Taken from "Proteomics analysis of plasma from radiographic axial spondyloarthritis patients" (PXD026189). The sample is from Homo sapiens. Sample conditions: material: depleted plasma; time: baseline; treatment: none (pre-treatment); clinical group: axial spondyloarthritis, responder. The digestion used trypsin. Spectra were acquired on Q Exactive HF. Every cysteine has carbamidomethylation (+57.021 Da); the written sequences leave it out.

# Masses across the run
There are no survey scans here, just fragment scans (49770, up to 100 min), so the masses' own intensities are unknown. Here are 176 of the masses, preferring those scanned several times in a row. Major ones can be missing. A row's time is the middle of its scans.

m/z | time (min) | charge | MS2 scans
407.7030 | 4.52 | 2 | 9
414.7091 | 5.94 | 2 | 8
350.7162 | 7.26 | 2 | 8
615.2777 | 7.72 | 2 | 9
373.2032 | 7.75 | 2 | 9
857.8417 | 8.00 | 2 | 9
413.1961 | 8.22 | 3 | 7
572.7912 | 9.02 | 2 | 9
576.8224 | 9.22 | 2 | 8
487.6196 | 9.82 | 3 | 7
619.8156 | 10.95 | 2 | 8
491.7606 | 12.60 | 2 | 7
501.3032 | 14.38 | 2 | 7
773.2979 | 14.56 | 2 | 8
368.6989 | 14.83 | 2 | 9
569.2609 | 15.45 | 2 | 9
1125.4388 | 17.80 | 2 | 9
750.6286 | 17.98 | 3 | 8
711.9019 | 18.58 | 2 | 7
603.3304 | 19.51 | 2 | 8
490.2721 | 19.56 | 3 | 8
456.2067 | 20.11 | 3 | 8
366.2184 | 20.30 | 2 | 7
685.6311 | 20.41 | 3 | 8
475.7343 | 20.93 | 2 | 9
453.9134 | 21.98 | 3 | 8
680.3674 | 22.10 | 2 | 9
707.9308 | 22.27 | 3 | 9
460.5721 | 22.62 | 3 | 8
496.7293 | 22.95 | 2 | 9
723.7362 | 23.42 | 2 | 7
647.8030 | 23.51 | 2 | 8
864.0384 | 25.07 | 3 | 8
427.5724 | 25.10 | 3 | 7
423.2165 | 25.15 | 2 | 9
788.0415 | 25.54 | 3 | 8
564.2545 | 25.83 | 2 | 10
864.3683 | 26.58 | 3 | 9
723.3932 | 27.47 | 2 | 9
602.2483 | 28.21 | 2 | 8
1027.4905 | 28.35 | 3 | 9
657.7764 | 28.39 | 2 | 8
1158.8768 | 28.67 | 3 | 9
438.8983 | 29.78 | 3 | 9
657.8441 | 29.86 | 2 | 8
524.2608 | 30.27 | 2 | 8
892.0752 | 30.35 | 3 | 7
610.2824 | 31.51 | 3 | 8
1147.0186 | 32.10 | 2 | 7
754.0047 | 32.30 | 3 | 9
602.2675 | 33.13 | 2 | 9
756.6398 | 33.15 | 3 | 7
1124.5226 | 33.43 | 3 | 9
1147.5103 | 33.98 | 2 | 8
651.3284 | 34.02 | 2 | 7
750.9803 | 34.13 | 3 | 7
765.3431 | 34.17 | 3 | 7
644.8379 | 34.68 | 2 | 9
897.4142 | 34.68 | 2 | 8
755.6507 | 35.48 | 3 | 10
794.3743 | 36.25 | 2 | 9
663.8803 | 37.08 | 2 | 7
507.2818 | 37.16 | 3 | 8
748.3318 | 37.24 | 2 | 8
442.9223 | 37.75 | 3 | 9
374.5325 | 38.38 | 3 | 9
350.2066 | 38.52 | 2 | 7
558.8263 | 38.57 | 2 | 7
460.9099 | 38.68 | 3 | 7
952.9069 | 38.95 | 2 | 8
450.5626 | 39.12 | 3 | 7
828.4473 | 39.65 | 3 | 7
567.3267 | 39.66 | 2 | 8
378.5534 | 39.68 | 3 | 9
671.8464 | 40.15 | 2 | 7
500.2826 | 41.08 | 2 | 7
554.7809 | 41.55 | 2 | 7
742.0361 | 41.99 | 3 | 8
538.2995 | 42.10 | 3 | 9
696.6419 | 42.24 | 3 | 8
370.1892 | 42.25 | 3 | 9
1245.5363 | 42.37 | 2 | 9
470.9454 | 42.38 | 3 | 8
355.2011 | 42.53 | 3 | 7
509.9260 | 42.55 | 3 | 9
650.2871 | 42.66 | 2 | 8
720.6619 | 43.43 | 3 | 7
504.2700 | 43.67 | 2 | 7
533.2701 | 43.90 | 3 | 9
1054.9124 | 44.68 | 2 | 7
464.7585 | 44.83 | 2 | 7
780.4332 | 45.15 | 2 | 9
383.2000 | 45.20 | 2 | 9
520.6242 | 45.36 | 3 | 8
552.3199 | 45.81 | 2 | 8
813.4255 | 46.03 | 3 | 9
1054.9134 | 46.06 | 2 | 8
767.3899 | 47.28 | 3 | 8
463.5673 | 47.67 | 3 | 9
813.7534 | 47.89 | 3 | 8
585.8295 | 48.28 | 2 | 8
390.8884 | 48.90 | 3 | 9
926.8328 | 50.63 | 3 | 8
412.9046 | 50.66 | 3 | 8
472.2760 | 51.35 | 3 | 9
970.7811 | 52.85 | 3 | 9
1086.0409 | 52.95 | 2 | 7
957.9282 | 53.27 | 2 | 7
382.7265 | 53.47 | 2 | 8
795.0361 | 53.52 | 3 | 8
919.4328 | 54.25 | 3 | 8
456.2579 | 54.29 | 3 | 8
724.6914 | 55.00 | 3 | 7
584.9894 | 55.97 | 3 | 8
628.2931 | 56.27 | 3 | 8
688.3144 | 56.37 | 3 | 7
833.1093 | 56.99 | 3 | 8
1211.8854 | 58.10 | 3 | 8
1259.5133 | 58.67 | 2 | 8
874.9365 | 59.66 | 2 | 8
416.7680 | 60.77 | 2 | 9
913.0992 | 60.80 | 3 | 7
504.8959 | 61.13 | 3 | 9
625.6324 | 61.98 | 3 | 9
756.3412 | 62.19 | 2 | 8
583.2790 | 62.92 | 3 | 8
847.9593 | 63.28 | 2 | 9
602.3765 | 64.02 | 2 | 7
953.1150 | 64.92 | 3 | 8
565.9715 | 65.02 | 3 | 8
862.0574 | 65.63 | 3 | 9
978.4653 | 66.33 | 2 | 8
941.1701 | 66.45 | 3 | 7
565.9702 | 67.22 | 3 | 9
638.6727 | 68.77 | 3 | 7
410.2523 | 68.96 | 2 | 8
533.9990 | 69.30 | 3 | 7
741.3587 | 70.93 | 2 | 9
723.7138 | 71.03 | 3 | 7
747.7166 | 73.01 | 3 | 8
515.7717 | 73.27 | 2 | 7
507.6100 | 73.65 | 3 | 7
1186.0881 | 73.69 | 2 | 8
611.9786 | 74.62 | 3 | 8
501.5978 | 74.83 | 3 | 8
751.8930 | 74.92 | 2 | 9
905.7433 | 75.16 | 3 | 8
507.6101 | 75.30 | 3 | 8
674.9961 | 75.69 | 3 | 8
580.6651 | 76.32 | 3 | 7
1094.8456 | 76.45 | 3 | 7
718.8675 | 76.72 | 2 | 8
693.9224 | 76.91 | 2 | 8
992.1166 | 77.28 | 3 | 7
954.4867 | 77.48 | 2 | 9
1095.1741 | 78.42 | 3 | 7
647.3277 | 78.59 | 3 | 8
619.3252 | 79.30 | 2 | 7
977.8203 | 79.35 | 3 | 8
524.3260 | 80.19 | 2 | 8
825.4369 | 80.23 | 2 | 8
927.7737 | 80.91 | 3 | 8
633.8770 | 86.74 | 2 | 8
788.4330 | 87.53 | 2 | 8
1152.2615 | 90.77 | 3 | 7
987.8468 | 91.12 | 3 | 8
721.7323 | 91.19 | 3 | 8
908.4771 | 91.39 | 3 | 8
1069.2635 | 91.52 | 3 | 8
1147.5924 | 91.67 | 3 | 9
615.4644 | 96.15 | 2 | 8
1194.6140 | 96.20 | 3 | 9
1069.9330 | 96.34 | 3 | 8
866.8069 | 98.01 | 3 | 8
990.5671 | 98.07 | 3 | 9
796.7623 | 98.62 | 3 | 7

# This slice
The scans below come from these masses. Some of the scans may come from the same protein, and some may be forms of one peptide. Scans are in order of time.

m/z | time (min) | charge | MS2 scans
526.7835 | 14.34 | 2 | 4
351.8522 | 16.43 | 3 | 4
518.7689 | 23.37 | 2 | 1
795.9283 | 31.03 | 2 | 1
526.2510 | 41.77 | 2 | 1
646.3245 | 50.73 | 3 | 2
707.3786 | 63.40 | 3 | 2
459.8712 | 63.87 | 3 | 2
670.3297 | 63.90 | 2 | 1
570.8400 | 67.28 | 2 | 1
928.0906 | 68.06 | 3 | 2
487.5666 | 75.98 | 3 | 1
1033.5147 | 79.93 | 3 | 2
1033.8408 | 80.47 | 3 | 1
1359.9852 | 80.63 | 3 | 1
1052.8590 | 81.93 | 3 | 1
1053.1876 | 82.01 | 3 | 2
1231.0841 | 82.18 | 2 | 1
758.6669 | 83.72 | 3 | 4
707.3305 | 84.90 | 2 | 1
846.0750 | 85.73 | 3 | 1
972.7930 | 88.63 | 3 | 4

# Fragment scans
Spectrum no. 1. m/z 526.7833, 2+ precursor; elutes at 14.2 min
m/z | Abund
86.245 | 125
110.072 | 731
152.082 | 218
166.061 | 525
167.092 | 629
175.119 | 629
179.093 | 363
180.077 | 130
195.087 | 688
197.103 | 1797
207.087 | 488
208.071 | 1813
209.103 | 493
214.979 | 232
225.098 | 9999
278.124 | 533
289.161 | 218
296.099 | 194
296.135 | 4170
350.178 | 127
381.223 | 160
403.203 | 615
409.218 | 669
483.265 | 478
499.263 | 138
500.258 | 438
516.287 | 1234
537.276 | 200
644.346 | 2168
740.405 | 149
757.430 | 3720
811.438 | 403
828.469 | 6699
Proposed sequence: SHALQLNNR
How sure: very strong, 99%
From: Complement C4-B (C4B, P0C0L5) (or a close relative)
Annotated peaks:
225.098 b2
828.469 y7
296.135 b3
757.430 y6
644.346 y5
197.103 a2
516.287 y4
110.072 Imm-H
409.218 b4
175.119 y1
403.203 y3
278.124 b3-H2O
209.103 int(HA)
207.087 b2-H2O
483.265 y8^2+
811.438 y7-NH3
289.161 y2
537.276 b5
381.223 a4
740.405 y6-NH3
499.263 y4-NH3

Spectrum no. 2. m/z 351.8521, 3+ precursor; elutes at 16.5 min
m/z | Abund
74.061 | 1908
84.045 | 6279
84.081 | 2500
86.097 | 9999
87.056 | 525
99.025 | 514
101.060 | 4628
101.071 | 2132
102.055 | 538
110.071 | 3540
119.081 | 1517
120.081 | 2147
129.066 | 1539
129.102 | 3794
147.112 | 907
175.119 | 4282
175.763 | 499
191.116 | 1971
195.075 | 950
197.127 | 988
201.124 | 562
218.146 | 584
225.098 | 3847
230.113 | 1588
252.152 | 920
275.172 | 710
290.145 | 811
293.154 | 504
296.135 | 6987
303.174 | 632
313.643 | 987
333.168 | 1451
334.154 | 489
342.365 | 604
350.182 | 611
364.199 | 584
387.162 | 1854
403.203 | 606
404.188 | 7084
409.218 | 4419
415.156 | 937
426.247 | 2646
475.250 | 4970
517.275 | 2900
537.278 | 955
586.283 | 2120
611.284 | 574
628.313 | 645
Compared with scan 1, this peptide measures about 0.98 Da heavier. Shared peaks include scan 1's b2, b3, b4, b5 and y1. Shifted by that mass: that scan's y2 to 290.145, y3 to 404.188, y4 to 517.275.
Proposed sequence: SHALQLNN[+0.9840]R
How sure: very strong, 98%
From: Complement C4-B (C4B, P0C0L5) (or a close relative)
Annotated peaks:
86.097 Imm-L/I
404.188 y3
296.135 b3
84.045 Imm-Q-NH3
475.250 y8-NH3^2+
409.218 b4
175.119 y1
225.098 b2
110.071 Imm-H
517.275 y4
101.071 Imm-Q
387.162 y3-NH3
537.278 b5
290.145 y2
87.056 Imm-N

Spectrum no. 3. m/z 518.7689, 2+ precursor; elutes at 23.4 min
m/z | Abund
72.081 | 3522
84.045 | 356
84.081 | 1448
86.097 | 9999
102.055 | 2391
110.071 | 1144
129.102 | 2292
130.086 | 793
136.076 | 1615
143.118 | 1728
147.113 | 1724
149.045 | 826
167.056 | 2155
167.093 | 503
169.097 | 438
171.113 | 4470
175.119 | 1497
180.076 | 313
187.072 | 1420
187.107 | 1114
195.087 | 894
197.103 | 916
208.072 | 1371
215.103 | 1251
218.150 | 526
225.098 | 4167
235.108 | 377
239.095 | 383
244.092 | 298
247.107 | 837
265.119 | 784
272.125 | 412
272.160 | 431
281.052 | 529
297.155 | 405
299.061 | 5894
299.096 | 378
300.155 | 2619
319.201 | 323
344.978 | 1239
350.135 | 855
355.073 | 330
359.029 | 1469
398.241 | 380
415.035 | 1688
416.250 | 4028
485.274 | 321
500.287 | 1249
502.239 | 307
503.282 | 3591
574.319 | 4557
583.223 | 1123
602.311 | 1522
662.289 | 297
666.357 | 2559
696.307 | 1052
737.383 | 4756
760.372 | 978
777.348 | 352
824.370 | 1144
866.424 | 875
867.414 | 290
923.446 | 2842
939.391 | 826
Proposed sequence: LGQ[+0.9840]YASPTAK
How sure: very strong, 99%
From: Complement C4-B (C4B, P0C0L5) (or a close relative)
Annotated peaks:
86.097 Imm-L/I
737.383 y7
574.319 y6
171.113 b2
416.250 y4
503.282 y5
923.446 y9
300.155 b3
129.102 y1-H2O
143.118 a2
147.113 y1
136.076 Imm-Y
84.081 Imm-K-NH3
187.072 int(GQ[+0.9840])
866.424 y8
350.135 int(GQ[+0.9840]Y)
130.086 y1-NH3
218.150 y2
272.160 a3
398.241 y4-H2O
235.108 int(YA)
319.201 y3
485.274 y5-H2O

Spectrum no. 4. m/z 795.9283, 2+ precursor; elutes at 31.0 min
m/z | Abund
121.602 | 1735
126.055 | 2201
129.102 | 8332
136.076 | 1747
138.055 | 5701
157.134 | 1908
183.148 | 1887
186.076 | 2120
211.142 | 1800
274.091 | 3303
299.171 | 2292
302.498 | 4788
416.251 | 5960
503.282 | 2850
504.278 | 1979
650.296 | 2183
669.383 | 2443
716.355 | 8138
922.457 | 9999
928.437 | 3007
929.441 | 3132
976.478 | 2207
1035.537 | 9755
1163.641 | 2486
Proposed sequence: AINEKLGQYASPTAK
How sure: strong, 90%
From: Complement C4-B (C4B, P0C0L5) (or a close relative)
Annotated peaks:
922.457 y9
1035.537 y10
129.102 y1-H2O
416.251 y4
503.282 y5
1163.641 y11
299.171 b3
157.134 a2
136.076 Imm-Y

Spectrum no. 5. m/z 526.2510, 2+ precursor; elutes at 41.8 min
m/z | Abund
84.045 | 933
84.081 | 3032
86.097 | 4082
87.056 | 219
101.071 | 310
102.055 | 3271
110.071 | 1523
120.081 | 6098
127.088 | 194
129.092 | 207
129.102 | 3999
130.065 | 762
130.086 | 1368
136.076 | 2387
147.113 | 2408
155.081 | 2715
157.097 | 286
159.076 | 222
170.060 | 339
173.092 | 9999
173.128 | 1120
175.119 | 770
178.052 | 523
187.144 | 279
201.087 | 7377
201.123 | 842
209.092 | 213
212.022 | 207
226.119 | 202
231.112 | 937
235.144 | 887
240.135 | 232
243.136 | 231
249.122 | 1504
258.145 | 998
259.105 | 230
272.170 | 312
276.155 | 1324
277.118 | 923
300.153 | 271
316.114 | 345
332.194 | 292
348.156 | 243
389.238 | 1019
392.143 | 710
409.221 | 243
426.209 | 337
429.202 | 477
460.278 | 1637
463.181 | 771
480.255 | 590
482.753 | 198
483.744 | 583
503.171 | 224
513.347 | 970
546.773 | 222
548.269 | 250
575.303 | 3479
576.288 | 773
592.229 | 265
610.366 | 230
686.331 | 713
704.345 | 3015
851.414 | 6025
Proposed sequence: AEFQ[+0.9840]DALEK
How sure: very strong, 99%
From: Complement C4-B (C4B, P0C0L5) (or a close relative)
Annotated peaks:
173.092 a2
201.087 b2
120.081 Imm-F
851.414 y7
86.097 Imm-L/I
129.102 y1-H2O
575.303 y5
102.055 Imm-E
84.081 Imm-K-NH3
704.345 y6
147.113 y1
460.278 y4
249.122 int(EF-CO)
130.086 y1-NH3
276.155 y2
389.238 y3
258.145 y2-H2O
84.045 Imm-E-H2O
277.118 int(EF)
463.181 int(FQ[+0.9840]DA)
686.331 y6-H2O
392.143 int(FQ[+0.9840]D)
316.114 int(Q[+0.9840]DA)
426.209 y7^2+
300.153 int(DAL)
592.229 b5
348.156 b3
259.105 int(EF-H2O)

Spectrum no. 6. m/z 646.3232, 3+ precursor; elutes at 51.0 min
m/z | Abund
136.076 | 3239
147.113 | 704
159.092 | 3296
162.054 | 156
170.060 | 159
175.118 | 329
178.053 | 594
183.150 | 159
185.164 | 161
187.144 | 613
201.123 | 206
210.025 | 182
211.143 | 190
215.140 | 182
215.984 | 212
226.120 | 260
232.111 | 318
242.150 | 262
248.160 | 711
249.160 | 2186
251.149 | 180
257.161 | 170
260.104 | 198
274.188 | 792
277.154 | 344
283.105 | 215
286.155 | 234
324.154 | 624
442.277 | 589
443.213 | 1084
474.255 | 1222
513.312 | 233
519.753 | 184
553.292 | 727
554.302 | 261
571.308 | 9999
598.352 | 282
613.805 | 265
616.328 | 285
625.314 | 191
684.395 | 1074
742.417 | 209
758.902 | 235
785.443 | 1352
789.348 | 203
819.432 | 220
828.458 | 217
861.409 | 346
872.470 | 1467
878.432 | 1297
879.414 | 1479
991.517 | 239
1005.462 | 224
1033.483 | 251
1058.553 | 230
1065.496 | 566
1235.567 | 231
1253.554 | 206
Proposed sequence: YLDKTEQ[+0.9840]WSTLPPETK
How sure: strong, 90%
From: Complement C4-B (C4B, P0C0L5) (or a close relative)
Annotated peaks:
571.308 y5
159.092 Imm-W
136.076 Imm-Y
249.160 a2
879.414 b7
872.470 y8
785.443 y7
878.432 y15-H2O^2+
474.255 y4
684.395 y6
553.292 y5-H2O
248.160 y2
147.113 y1
324.154 int(PPE)
187.144 int(TL-CO)
1065.496 b8
861.409 b7-H2O
277.154 b2
286.155 y5^2+
1235.567 b10-H2O
1058.553 y9
1253.554 b10
211.143 int(LP)
215.140 int(TL)
183.150 int(LP-CO)

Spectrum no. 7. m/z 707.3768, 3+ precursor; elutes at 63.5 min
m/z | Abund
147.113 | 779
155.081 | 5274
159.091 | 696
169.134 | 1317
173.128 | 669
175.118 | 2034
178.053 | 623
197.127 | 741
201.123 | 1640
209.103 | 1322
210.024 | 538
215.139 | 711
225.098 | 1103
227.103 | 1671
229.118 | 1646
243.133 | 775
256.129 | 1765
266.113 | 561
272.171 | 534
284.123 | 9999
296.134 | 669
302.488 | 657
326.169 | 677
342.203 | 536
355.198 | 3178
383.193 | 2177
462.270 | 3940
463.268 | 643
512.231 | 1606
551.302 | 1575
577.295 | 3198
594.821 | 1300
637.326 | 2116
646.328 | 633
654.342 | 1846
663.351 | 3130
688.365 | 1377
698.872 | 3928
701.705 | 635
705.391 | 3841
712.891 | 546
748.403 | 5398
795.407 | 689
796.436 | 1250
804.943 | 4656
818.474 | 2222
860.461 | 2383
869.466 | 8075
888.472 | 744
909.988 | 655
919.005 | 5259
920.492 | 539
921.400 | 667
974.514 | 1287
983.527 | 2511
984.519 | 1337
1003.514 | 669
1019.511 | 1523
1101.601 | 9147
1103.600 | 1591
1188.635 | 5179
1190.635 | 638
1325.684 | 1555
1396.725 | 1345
Proposed sequence: GPEVQ[+0.9840]LVAHSPWLKDSLSR
How sure: very strong, 99%
From: Complement C4-B (C4B, P0C0L5) (or a close relative)
Annotated peaks:
284.123 b3
1101.601 y9
869.466 y15^2+
748.403 y13^2+
155.081 b2
919.005 y16^2+
1188.635 y10
804.943 y14^2+
462.270 y4
698.872 y12^2+
705.391 y6
577.295 y5
355.198 a4
663.351 y11^2+
983.527 y17^2+
860.461 y15-H2O^2+
818.474 y7
383.193 b4
175.118 y1
654.342 y11-H2O^2+
256.129 a3
227.103 int(PE)
229.118 int(EV)
201.123 int(SL)
512.231 b5
551.302 y9^2+
1325.684 y11
1019.511 b10
688.365 y6-NH3
1396.725 y12
209.103 int(AH)
594.821 y10^2+
974.514 y17-H2O^2+
796.436 y14-NH3^2+
225.098 int(HS)
243.133 int(Q[+0.9840]L)
215.139 int(Q[+0.9840]L-CO)
159.091 Imm-W
326.169 int(PEV)
173.128 int(SL-CO)
296.134 int(AHS)
909.988 y16-H2O^2+
701.705 prec-NH3^3+
266.113 b3-H2O
342.203 int(VQ[+0.9840]L)

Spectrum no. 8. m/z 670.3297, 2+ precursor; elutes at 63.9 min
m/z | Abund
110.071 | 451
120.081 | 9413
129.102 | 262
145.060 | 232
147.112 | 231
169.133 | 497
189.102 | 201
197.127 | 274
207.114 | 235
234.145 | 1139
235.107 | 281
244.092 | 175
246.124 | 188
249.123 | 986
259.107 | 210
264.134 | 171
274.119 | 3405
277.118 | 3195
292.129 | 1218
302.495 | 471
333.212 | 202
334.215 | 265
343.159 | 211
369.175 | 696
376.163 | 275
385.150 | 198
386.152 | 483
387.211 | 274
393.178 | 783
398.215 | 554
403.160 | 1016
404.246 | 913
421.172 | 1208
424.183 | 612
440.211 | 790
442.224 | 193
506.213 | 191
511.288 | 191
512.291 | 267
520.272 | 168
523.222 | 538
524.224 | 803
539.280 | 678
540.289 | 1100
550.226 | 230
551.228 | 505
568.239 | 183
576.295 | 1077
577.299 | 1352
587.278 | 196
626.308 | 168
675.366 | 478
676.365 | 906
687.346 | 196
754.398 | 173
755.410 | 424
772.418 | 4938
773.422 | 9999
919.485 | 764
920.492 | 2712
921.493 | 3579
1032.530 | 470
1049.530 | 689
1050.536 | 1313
Proposed sequence: GSFEFPVGDAVSK
How sure: very strong, 99%
From: Complement C4-B (C4B, P0C0L5) (or a close relative)
Annotated peaks:
120.081 Imm-F
772.418 y8
274.119 b3-H2O
277.118 int(FE)
292.129 b3
421.172 b4
234.145 y2
576.295 y6
403.160 b4-H2O
249.123 int(FE-CO)
404.246 y4
440.211 int(PVGDA)
393.178 a4
919.485 y9
369.175 int(PVGD)
539.280 int(PVGDAV)
424.183 int(FEF)
169.133 int(PV-CO)
675.366 y7
235.107 int(SF)
197.127 int(PV)
129.102 y1-H2O
207.114 int(SF-CO)
145.060 b2
147.112 y1
550.226 b5-H2O
343.159 int(VGDA)
259.107 int(FE-H2O)
333.212 y3
568.239 b5
244.092 int(GDA)
754.398 y8-H2O
264.134 a3

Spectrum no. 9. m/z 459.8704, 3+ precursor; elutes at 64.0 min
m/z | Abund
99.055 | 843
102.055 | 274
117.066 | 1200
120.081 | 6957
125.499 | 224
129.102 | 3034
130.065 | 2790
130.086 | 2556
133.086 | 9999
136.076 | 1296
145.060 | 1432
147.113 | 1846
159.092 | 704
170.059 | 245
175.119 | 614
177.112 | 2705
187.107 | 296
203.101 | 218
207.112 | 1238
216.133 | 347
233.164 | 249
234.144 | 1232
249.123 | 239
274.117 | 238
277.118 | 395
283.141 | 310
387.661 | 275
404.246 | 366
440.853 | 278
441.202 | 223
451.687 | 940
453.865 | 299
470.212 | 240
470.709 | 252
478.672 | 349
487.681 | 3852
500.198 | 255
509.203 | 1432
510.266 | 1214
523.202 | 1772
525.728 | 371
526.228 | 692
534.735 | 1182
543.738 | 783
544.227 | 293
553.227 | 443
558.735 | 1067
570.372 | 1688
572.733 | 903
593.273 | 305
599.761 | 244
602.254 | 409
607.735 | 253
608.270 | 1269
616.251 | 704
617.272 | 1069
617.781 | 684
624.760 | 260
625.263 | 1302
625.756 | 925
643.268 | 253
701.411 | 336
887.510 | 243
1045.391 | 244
Compared with scan 8, the neutral mass is about 37.94 Da heavier. The peaks in common include scan 8's b2, y1, y2 and y4.
Proposed sequence: GSFEFPVGDAVSK + a calcium ion in place of two protons (+37.947 Da) (site open)
How sure: strong, 90%
From: Complement C4-B (C4B, P0C0L5) (or a close relative)
Annotated peaks:
120.081 Imm-F
129.102 y1-H2O
130.086 y1-NH3
147.113 y1
145.060 b2
608.270 y11-H2O^2+
234.144 y2
117.066 a2
534.735 y10-H2O^2+
617.272 y11^2+
543.738 y10^2+
404.246 y4
216.133 y2-H2O
453.865 prec-H2O^3+
1045.391 b10
274.117 b3-H2O

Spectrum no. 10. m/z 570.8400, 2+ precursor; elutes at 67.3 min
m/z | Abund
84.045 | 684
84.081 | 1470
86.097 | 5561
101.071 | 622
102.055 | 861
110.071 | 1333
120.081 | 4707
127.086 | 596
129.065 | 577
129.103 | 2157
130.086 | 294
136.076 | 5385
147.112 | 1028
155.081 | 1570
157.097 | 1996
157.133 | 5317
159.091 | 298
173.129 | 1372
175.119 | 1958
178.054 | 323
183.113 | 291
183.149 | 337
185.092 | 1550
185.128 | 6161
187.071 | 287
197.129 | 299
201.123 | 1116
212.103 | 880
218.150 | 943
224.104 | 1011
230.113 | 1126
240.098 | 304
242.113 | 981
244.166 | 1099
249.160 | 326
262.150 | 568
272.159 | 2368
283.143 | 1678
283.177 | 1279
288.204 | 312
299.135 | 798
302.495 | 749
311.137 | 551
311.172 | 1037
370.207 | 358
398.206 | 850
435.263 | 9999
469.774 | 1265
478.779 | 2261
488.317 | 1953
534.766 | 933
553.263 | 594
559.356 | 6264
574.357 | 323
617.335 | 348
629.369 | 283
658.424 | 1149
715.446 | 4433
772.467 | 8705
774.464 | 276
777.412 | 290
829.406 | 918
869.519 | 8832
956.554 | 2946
Proposed sequence: ALSPGGVASLLR
How sure: very strong, 99%
From: Complement C4-B (C4B, P0C0L5) (or a close relative)
Annotated peaks:
435.263 y9^2+
869.519 y9
772.467 y8
559.356 y5
185.128 b2
86.097 Imm-L/I
157.133 a2
715.446 y7
956.554 y10
272.159 b3
478.779 y10^2+
129.103 int(GV-CO)
157.097 int(GV)
175.119 y1
488.317 y4
155.081 int(PG)
185.092 int(SP)
173.129 int(LS-CO)
469.774 y10-H2O^2+
658.424 y6
201.123 int(LS)
244.166 a3
311.172 int(PGGV)
224.104 int(SPG-H2O)
242.113 int(SPG)
212.103 int(PGG)
299.135 int(SPGG)
127.086 int(PG-CO)
288.204 y2
183.113 int(LS-H2O)

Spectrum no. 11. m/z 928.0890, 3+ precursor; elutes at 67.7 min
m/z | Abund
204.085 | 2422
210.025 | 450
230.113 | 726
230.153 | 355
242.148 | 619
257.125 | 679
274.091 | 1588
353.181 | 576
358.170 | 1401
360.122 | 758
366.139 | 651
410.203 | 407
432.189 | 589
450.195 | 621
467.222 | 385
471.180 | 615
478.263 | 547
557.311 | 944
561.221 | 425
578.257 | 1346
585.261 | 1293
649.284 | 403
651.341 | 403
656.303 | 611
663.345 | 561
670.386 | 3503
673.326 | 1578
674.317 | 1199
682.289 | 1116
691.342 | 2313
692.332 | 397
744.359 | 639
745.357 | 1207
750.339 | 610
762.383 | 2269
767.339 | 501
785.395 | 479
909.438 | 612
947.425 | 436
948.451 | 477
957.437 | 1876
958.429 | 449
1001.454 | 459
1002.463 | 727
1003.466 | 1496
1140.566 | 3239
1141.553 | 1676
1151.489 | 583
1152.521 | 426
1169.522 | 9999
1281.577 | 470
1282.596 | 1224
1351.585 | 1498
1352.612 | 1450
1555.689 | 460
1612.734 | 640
Proposed sequence: GRTLEIPGN[+0.9840]SDPNM[+15.9949]IPDGDFNSYVR with an M+1 precursor
How sure: very weak, 35%
Other contenders: GRTLEIPGNSDPN[+0.9840]M[+15.9949]IPDGDFNSYVR with an M+1 precursor, very weak, 30%; GRTLEIPGN[+0.9840]SDPN[+0.9840]M[+15.9949]IPDGDFNSYVR, very weak, 15%
From: Complement C4-B (C4B, P0C0L5) (or a close relative)
Annotated peaks, assuming the first:
1169.522 y10
670.386 b6
957.437 y8
1141.553 b11
585.261 y10^2+
1282.596 y11
557.311 b5
1612.734 b15
750.339 b14^2+
1151.489 y10-H2O
785.395 y6

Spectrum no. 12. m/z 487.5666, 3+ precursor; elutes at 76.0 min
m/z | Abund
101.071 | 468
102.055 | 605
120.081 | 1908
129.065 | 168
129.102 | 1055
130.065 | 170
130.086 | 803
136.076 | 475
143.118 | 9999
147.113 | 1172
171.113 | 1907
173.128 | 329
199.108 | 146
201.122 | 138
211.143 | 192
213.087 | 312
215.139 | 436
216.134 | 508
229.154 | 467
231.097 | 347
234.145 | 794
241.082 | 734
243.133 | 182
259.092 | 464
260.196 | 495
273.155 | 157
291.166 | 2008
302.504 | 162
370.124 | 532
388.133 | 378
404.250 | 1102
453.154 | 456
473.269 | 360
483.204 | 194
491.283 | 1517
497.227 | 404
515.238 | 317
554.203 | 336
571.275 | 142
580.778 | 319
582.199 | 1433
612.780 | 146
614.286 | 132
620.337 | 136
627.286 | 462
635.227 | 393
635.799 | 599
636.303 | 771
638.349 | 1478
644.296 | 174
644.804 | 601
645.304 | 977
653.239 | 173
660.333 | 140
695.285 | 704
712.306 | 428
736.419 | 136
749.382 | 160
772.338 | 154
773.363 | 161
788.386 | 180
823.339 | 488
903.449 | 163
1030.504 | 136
Proposed sequence: GLEEELQFSLGSK + an aluminium ion in place of three protons (+23.958 Da) (site open)
How sure: strong, 90%
From: Complement C4-B (C4B, P0C0L5) (or a close relative)
Annotated peaks:
143.118 a2
291.166 y3
120.081 Imm-F
171.113 b2
491.283 y5
638.349 y6
582.199 b5
147.113 y1
404.250 y4
129.102 y1-H2O
130.086 y1-NH3
234.145 y2
241.082 int(EE-H2O)
695.285 b6
102.055 Imm-E
216.134 y2-H2O
823.339 b7
101.071 Imm-Q
259.092 int(EE)
453.154 b4
215.139 int(EL-CO)
473.269 y5-H2O
231.097 int(EE-CO)
554.203 a5
173.128 int(SL-CO)
243.133 int(EL)
749.382 y7-NH3
273.155 y3-H2O
201.122 int(SL)
620.337 y6-H2O

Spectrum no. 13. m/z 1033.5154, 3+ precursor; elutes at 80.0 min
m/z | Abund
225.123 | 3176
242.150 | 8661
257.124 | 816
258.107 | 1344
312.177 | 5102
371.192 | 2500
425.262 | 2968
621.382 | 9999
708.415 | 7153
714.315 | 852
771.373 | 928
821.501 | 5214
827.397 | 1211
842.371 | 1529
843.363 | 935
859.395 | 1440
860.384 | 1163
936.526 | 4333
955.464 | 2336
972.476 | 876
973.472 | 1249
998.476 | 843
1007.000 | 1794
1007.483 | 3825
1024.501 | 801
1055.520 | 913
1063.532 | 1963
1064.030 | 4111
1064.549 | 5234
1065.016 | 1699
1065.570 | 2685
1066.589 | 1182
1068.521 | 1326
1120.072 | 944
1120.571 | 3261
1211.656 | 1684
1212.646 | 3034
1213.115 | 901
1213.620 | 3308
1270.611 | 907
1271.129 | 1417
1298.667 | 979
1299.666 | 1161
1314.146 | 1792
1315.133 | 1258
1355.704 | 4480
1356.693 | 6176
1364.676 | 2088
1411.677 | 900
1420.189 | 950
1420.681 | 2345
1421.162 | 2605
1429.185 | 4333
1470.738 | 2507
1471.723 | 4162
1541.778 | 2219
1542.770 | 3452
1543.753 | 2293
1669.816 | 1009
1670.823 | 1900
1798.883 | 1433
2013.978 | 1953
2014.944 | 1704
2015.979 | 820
Proposed sequence: LQETSNWLLSQQQADGSFQ[+0.9840]DLSPVIHR
How sure: strong, 95%
From: Complement C4-B (C4B, P0C0L5)
Annotated peaks:
621.382 y5
242.150 b2
708.415 y6
1356.693 y12
821.501 y7
312.177 y2
936.526 y8
1429.185 y25^2+
1471.723 y13
1064.030 y19^2+
1007.483 y18^2+
1542.770 y14
1213.620 y21^2+
1120.571 y20^2+
225.123 b2-NH3
1212.646 y10
425.262 y3
1065.570 y9
371.192 b3
1420.681 y25-NH3^2+
955.464 b8-NH3
1364.676 y24^2+
2013.978 y18
1670.823 y15
1314.146 y23^2+
842.371 b7-NH3
859.395 b7
1798.883 y16
258.107 int(QE)
1068.521 b9-NH3
827.397 y15-NH3^2+
1299.666 y11
1420.189 y25-H2O^2+
1055.520 y19-NH3^2+
1270.611 y22^2+
1411.677 b12-NH3
972.476 b8
998.476 y18-H2O^2+
2015.979 b18-H2O
257.124 int(QQ)

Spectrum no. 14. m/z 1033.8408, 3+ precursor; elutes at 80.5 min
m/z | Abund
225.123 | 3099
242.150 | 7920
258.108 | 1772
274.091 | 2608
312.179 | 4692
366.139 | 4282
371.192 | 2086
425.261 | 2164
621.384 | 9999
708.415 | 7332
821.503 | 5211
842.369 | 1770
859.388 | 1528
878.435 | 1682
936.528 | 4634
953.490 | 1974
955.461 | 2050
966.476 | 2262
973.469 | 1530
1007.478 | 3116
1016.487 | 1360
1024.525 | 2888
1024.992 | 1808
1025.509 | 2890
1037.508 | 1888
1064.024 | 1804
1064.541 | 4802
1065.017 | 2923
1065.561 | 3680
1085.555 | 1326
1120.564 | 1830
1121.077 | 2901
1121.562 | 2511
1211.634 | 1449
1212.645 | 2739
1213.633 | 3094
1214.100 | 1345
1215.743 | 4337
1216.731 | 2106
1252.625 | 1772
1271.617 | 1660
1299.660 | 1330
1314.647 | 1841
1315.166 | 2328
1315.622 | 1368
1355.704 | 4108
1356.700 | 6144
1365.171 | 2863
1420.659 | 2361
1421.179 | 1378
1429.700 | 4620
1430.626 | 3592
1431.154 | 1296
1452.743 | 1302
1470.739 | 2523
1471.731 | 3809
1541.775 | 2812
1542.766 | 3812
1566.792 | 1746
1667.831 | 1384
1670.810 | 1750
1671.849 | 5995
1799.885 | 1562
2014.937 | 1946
Proposed sequence: LQETSNWLLSQQ[+0.9840]QADGSFQ[+0.9840]DLSPVIHR
How sure: very weak, 15%
Other contenders: LQETSN[+0.9840]WLLSQQQADGSFQ[+0.9840]DLSPVIHR, very weak, 15%; LQETSNWLLSQ[+0.9840]QQADGSFQ[+0.9840]DLSPVIHR, very weak, 10%; LQETSNWLLSQQQADGSFQ[+0.9840]DLSPVIHR with an M+1 precursor, very weak, 10%
From: Complement C4-B (C4B, P0C0L5), if the peptide is right
Annotated peaks, assuming the first:
621.384 y5
242.150 b2
708.415 y6
1356.700 y12
821.503 y7
312.179 y2
936.528 y8
1429.700 b12
1542.766 y14
1471.731 y13
1065.561 y9
225.123 b2-NH3
1121.077 y20^2+
1365.171 y24^2+
1212.645 y10
1420.659 y25-H2O^2+
425.261 y3
371.192 b3
955.461 b8-NH3
2014.937 y18
1314.647 y23^2+
258.108 int(QE)
842.369 b7-NH3
1670.810 y15
1799.885 y16
859.388 b7
1421.179 y25-NH3^2+
1214.100 y21^2+
1299.660 y11
1085.555 b9

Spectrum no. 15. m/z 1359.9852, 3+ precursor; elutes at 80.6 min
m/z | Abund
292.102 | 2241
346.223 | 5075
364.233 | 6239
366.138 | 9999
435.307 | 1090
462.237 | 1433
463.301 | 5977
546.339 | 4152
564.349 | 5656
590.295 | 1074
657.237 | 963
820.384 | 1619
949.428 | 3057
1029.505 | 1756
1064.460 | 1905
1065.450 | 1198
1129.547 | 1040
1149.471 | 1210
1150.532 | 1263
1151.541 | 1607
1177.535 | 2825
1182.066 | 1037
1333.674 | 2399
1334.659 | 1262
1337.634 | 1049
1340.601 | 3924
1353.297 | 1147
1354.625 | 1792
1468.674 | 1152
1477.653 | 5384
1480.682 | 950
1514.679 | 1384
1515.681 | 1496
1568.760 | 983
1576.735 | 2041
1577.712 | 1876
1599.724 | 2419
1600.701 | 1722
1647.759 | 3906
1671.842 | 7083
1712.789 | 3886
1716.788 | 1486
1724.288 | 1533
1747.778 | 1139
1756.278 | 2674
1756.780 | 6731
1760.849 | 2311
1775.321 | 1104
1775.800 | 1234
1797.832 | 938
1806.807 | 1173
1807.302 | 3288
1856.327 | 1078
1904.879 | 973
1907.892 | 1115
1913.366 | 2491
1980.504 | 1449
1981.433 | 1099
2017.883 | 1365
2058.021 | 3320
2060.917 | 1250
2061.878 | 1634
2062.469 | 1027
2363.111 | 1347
Proposed sequence: QMVFMQKQVLSQRSSEFCGLGAEFSQNLNFVPSQR
How sure: weak, 55%
Annotated peaks:
1150.532 y20^2+

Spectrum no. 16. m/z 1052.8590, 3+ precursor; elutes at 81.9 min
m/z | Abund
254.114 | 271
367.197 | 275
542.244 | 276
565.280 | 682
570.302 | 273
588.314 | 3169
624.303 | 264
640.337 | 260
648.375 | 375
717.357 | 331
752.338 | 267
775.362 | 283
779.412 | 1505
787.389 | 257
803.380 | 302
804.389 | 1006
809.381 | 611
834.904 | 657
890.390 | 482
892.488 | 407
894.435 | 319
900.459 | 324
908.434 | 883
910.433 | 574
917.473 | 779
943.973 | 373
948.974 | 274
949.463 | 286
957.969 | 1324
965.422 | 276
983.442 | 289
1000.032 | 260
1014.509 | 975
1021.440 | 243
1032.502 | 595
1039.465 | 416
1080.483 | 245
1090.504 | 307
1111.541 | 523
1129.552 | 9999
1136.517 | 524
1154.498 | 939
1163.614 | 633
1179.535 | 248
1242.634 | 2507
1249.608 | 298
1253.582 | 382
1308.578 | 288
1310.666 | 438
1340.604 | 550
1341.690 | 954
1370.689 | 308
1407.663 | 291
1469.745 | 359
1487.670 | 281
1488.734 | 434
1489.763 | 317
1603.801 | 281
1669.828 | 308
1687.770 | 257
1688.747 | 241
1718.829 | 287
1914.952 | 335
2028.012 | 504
Proposed sequence: KKEVYMPSSIFQDDFVIPDISEPGTWK
How sure: very strong, 99%
From: Complement C4-B (C4B, P0C0L5) (or a close relative)
Annotated peaks:
1129.552 y10
588.314 y5
1242.634 y11
779.412 b6
957.969 b16^2+
804.389 y7
1014.509 b17^2+
908.434 b15^2+
917.473 y8
565.280 y10^2+
834.904 b14^2+
1163.614 b10
1032.502 y9
1111.541 y10-H2O
2028.012 b17
648.375 b5
717.357 y6
1718.829 y15
949.463 b16-NH3^2+
1603.801 y14
542.244 int(PDISE)
570.302 y5-H2O

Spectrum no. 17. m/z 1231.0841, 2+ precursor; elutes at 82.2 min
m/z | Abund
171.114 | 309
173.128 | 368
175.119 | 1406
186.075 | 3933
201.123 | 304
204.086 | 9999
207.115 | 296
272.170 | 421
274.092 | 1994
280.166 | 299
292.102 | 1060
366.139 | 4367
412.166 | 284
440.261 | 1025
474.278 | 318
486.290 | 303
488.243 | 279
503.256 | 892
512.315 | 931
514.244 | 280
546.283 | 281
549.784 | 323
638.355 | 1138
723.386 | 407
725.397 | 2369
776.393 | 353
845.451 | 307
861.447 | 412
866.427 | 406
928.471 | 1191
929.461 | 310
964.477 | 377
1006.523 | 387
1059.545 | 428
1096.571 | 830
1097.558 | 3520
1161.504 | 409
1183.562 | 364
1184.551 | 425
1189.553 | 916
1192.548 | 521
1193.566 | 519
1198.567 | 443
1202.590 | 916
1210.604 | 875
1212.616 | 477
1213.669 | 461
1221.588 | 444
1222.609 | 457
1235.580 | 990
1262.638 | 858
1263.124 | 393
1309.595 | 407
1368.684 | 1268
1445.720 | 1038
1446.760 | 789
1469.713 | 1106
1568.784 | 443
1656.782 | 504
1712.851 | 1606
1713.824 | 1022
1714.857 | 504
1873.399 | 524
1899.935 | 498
Proposed sequence: GDNLYWGSVTGSQSNAVSPTPAPR
How sure: strong, 90%
From: Complement C4-B (C4B, P0C0L5) (or a close relative)
Annotated peaks:
725.397 y7
1712.851 y18
175.119 y1
1368.684 y14
638.355 y6
1469.713 y15
440.261 y4
1202.590 y23^2+
1096.571 y11
1193.566 y23-H2O^2+
1568.784 y16
272.170 y2
776.393 y16-NH3^2+

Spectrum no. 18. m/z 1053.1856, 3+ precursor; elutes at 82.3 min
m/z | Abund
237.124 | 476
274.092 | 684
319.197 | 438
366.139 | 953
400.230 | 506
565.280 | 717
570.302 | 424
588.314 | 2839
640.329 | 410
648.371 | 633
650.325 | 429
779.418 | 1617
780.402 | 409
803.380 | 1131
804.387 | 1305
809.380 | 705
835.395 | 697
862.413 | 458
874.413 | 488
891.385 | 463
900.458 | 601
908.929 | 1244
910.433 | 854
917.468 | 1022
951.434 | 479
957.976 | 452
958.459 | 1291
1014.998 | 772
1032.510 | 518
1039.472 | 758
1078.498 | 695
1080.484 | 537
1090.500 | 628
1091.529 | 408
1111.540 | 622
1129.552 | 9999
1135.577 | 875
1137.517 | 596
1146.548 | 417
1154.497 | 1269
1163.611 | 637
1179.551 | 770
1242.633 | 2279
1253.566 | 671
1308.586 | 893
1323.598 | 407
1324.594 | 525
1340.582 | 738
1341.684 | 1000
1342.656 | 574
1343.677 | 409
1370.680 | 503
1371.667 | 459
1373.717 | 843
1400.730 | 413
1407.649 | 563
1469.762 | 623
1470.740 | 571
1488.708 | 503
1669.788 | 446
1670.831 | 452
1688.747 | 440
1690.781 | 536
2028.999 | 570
Compared with scan 16, the neutral mass is about 0.98 Da heavier. Shared peaks include scan 16's b10, y5, y7, y8, y9, y10, y10^2+ and y11. Shifted by that mass, divided by the ion's charge: that scan's b14^2+ to 835.395, b15^2+ to 908.929, b16^2+ to 958.459, b17 to 2028.999, b17^2+ to 1014.998.
Proposed sequence: KKEVYMPSSIFQ[+0.9840]DDFVIPDISEPGTWK
How sure: strong, 85%
From: Complement C4-B (C4B, P0C0L5) (or a close relative)
Annotated peaks:
1129.552 y10
588.314 y5
1242.633 y11
779.418 b6
804.387 y7
958.459 b16^2+
908.929 b15^2+
917.468 y8
1014.998 b17^2+
565.280 y10^2+
835.395 b14^2+
1163.611 b10
648.371 b5
1111.540 y10-H2O
2028.999 b17
1032.510 y9
1669.788 b14
570.302 y5-H2O

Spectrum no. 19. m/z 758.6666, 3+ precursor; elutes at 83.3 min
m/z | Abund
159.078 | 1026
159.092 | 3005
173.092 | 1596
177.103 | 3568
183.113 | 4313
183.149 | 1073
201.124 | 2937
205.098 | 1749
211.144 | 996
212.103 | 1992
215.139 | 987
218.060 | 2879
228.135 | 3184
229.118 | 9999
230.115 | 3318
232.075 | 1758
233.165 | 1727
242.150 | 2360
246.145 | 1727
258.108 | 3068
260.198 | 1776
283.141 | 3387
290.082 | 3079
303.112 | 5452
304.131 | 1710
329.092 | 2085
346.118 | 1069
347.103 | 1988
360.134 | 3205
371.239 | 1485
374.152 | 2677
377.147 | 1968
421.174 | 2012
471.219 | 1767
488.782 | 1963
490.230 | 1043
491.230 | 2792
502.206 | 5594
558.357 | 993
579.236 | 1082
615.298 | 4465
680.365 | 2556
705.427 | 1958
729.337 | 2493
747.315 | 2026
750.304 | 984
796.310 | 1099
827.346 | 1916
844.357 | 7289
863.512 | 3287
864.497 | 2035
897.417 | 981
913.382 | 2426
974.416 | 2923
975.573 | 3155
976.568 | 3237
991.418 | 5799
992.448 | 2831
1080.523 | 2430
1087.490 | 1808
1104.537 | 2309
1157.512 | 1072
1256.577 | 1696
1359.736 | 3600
Proposed sequence: AACAQLNDFLQEYGTQ[+0.9840]GCQV
How sure: strong, 90%
From: Complement C4-B (C4B, P0C0L5) (or a close relative)
Annotated peaks:
229.118 y2-NH3
844.357 b8
991.418 b9
502.206 b5
303.112 b3
615.298 b6
360.134 int(CAQ)
228.135 y2-H2O
974.416 b9-NH3
374.152 b4
729.337 b7
913.382 y8
421.174 int(QEY)
347.103 int(Q[+0.9840]GC)
377.147 int(NDF)
827.346 b8-NH3
1087.490 b10-NH3
471.219 int(QLND)
246.145 y2
346.118 int(GCQ)
490.230 int(LNDF)
750.304 y7

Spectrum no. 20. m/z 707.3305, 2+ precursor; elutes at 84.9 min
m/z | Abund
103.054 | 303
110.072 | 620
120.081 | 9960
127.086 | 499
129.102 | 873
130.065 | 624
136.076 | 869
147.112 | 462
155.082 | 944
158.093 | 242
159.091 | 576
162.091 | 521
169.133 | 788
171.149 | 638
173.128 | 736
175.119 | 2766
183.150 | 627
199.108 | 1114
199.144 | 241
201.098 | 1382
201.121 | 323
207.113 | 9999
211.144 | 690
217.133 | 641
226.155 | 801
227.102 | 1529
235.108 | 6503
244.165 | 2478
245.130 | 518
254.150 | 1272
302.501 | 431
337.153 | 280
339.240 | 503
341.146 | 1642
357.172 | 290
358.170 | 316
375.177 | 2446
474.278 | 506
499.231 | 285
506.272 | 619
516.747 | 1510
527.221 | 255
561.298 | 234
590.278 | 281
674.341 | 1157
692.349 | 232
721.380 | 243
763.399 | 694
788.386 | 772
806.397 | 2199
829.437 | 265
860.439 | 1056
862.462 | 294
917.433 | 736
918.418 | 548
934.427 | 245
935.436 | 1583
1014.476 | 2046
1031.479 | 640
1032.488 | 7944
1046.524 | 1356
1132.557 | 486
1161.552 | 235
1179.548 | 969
Proposed sequence: SFFPENWLW[+31.9898]R
How sure: moderate, 70%
Other contenders: SFFPENW[+31.9898]LWR, very weak, 20%
From: Complement C4-B (C4B, P0C0L5) (or a close relative)
Annotated peaks, assuming the first:
207.113 a2
120.081 Imm-F
1032.488 y7
235.108 b2
175.119 y1
375.177 y2-H2O
806.397 y5
1014.476 y7-H2O
341.146 int(PEN)
935.436 y6
227.102 int(PE)
516.747 y7^2+
674.341 y4-H2O
199.108 int(PE-CO)
1179.548 y8
917.433 y6-H2O
217.133 int(FP-CO)
506.272 y3
159.091 Imm-W
918.418 y6-NH3
245.130 int(FP)
590.278 y8^2+
527.221 int(PENW)
158.093 y1-NH3
1161.552 y8-H2O
692.349 y4

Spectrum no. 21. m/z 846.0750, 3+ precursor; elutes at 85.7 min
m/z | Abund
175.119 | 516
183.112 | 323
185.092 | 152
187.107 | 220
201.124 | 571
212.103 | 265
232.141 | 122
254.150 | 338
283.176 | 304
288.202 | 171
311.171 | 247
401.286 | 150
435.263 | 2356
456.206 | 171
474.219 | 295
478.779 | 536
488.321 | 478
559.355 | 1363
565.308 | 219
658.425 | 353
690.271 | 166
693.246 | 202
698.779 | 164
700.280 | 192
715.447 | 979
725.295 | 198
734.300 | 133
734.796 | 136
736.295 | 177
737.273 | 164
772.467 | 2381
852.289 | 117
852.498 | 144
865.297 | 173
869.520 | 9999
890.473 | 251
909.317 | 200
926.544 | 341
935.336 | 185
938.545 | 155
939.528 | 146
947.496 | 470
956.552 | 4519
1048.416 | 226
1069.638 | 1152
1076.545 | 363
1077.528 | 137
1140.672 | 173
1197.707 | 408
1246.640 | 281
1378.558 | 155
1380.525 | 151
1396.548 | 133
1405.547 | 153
Against scan 10, the neutral mass is about 1395.54 Da heavier. The peaks in common include that scan's y5, y6, y7, y8, y9, y9^2+, y10 and y10^2+.
Proposed sequence: VTASDPLDTLGSEGALSPGGVASLLR with an iron(III) ion in place of three protons (+52.911 Da); the site is not settled
How sure: strong, 90%
From: Complement C4-B (C4B, P0C0L5) (or a close relative)
Annotated peaks:
869.520 y9
956.552 y10
772.467 y8
435.263 y9^2+
559.355 y5
1069.638 y11
715.447 y7
201.124 b2
478.779 y10^2+
175.119 y1
488.321 y4
1197.707 y13
658.425 y6
254.150 b3-H2O
183.112 b2-H2O
212.103 int(PGG)
311.171 int(PGGV)
1048.416 b10-H2O
935.336 b9-H2O
1140.672 y12
288.202 y2
737.273 b7
938.545 y10-H2O
185.092 int(SP)
401.286 y3
939.528 y10-NH3
852.498 y9-NH3
1396.548 b14
852.289 b8

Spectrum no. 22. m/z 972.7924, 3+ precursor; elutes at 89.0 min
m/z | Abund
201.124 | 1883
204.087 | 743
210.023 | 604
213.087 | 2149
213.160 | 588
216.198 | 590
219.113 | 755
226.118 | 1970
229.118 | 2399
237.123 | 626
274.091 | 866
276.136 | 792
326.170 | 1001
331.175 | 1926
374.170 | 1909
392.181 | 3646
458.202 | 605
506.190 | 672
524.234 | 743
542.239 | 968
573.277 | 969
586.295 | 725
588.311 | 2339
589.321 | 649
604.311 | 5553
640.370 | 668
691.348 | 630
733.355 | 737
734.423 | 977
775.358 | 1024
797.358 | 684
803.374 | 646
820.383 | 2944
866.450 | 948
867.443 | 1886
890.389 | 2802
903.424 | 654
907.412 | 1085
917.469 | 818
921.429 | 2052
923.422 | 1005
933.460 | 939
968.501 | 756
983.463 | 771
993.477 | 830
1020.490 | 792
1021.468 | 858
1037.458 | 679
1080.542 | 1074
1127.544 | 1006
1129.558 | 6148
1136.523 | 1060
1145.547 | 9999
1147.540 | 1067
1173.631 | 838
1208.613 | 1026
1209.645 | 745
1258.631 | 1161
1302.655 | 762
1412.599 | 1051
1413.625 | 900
Proposed sequence: EVYMPSSIFQDDFVIPDISEPGTW[+15.9949]K
How sure: very weak, 30%
Other contenders: EVYMPSSIFQDDFVIPDISEP[+15.9949]GTWK, very weak, 10%
From: Complement C4-B (C4B, P0C0L5) (or a close relative), if the peptide is right
Annotated peaks, assuming the first:
1145.547 y10
604.311 y5
392.181 b3
820.383 y7
229.118 b2
213.087 int(PD)
331.175 y2-H2O
374.170 b3-H2O
201.124 a2
1258.631 y11
1412.599 b12
1127.544 y10-H2O
923.422 y16-NH3^2+
326.170 int(IPD)
573.277 y10^2+
933.460 y8
276.136 int(FQ)
733.355 y6
586.295 y5-H2O
506.190 int(FQDD)
458.202 int(PGTW[+15.9949])
213.160 int(VI)

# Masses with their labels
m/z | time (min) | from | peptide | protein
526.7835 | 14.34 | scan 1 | SHALQLNNR | C4B (or a close relative)
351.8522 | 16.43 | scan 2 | SHALQLNN[+0.9840]R | C4B (or a close relative)
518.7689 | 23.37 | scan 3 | LGQ[+0.9840]YASPTAK | C4B (or a close relative)
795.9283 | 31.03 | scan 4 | AINEKLGQYASPTAK | C4B (or a close relative)
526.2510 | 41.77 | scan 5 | AEFQ[+0.9840]DALEK | C4B (or a close relative)
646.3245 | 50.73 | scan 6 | YLDKTEQ[+0.9840]WSTLPPETK | C4B (or a close relative)
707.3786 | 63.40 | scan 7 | GPEVQ[+0.9840]LVAHSPWLKDSLSR | C4B (or a close relative)
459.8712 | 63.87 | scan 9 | GSFEFPVGDAVSK plus a calcium ion in place of two protons (+37.947 Da), site not determined | C4B (or a close relative)
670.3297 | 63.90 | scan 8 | GSFEFPVGDAVSK | C4B (or a close relative)
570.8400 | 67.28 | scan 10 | ALSPGGVASLLR | C4B (or a close relative)
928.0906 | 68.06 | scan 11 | GRTLEIPGN[+0.9840]SDPNM[+15.9949]IPDGDFNSYVR with an M+1 precursor (uncertain) | C4B (or a close relative)
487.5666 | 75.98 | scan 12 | GLEEELQFSLGSK and an aluminium ion in place of three protons (+23.958 Da), position not fixed by the fragments | C4B (or a close relative)
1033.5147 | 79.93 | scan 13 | LQETSNWLLSQQQADGSFQ[+0.9840]DLSPVIHR | C4B
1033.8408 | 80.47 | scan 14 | LQETSNWLLSQQ[+0.9840]QADGSFQ[+0.9840]DLSPVIHR (only a guess) | C4B, if the peptide is right
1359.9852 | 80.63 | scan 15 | QMVFMQKQVLSQRSSEFCGLGAEFSQNLNFVPSQR (uncertain) | -
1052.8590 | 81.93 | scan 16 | KKEVYMPSSIFQDDFVIPDISEPGTWK | C4B (or a close relative)
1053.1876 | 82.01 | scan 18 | KKEVYMPSSIFQ[+0.9840]DDFVIPDISEPGTWK | C4B (or a close relative)
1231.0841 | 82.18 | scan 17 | GDNLYWGSVTGSQSNAVSPTPAPR | C4B (or a close relative)
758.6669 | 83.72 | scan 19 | AACAQLNDFLQEYGTQ[+0.9840]GCQV | C4B (or a close relative)
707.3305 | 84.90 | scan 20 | SFFPENWLW[+31.9898]R (site uncertain) | C4B (or a close relative)
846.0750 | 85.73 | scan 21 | VTASDPLDTLGSEGALSPGGVASLLR and an iron(III) ion in place of three protons (+52.911 Da), position not fixed by the fragments | C4B (or a close relative)
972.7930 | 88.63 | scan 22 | EVYMPSSIFQDDFVIPDISEPGTW[+15.9949]K (only a guess) | C4B (or a close relative), if the peptide is right

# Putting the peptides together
- Scans 1, 2, 3, 4, 5, 6, 7, 8, 9, 10, 11, 12, 13, 16, 17, 18, 19, 20 and 21: 16 peptides of Complement C4-B (C4B, P0C0L5). These scans cover residues 105-123, 188-214, 317-325, 686-700, 776-785, 917-929, 955-1005, 1027-1042, 1100-1126, 1225-1248, 1341-1349, 1353-1365 and 1725-1744 of its 1744 residues. 15 of the peptides could also come from a close relative. Scans 14 and 22 may belong here too.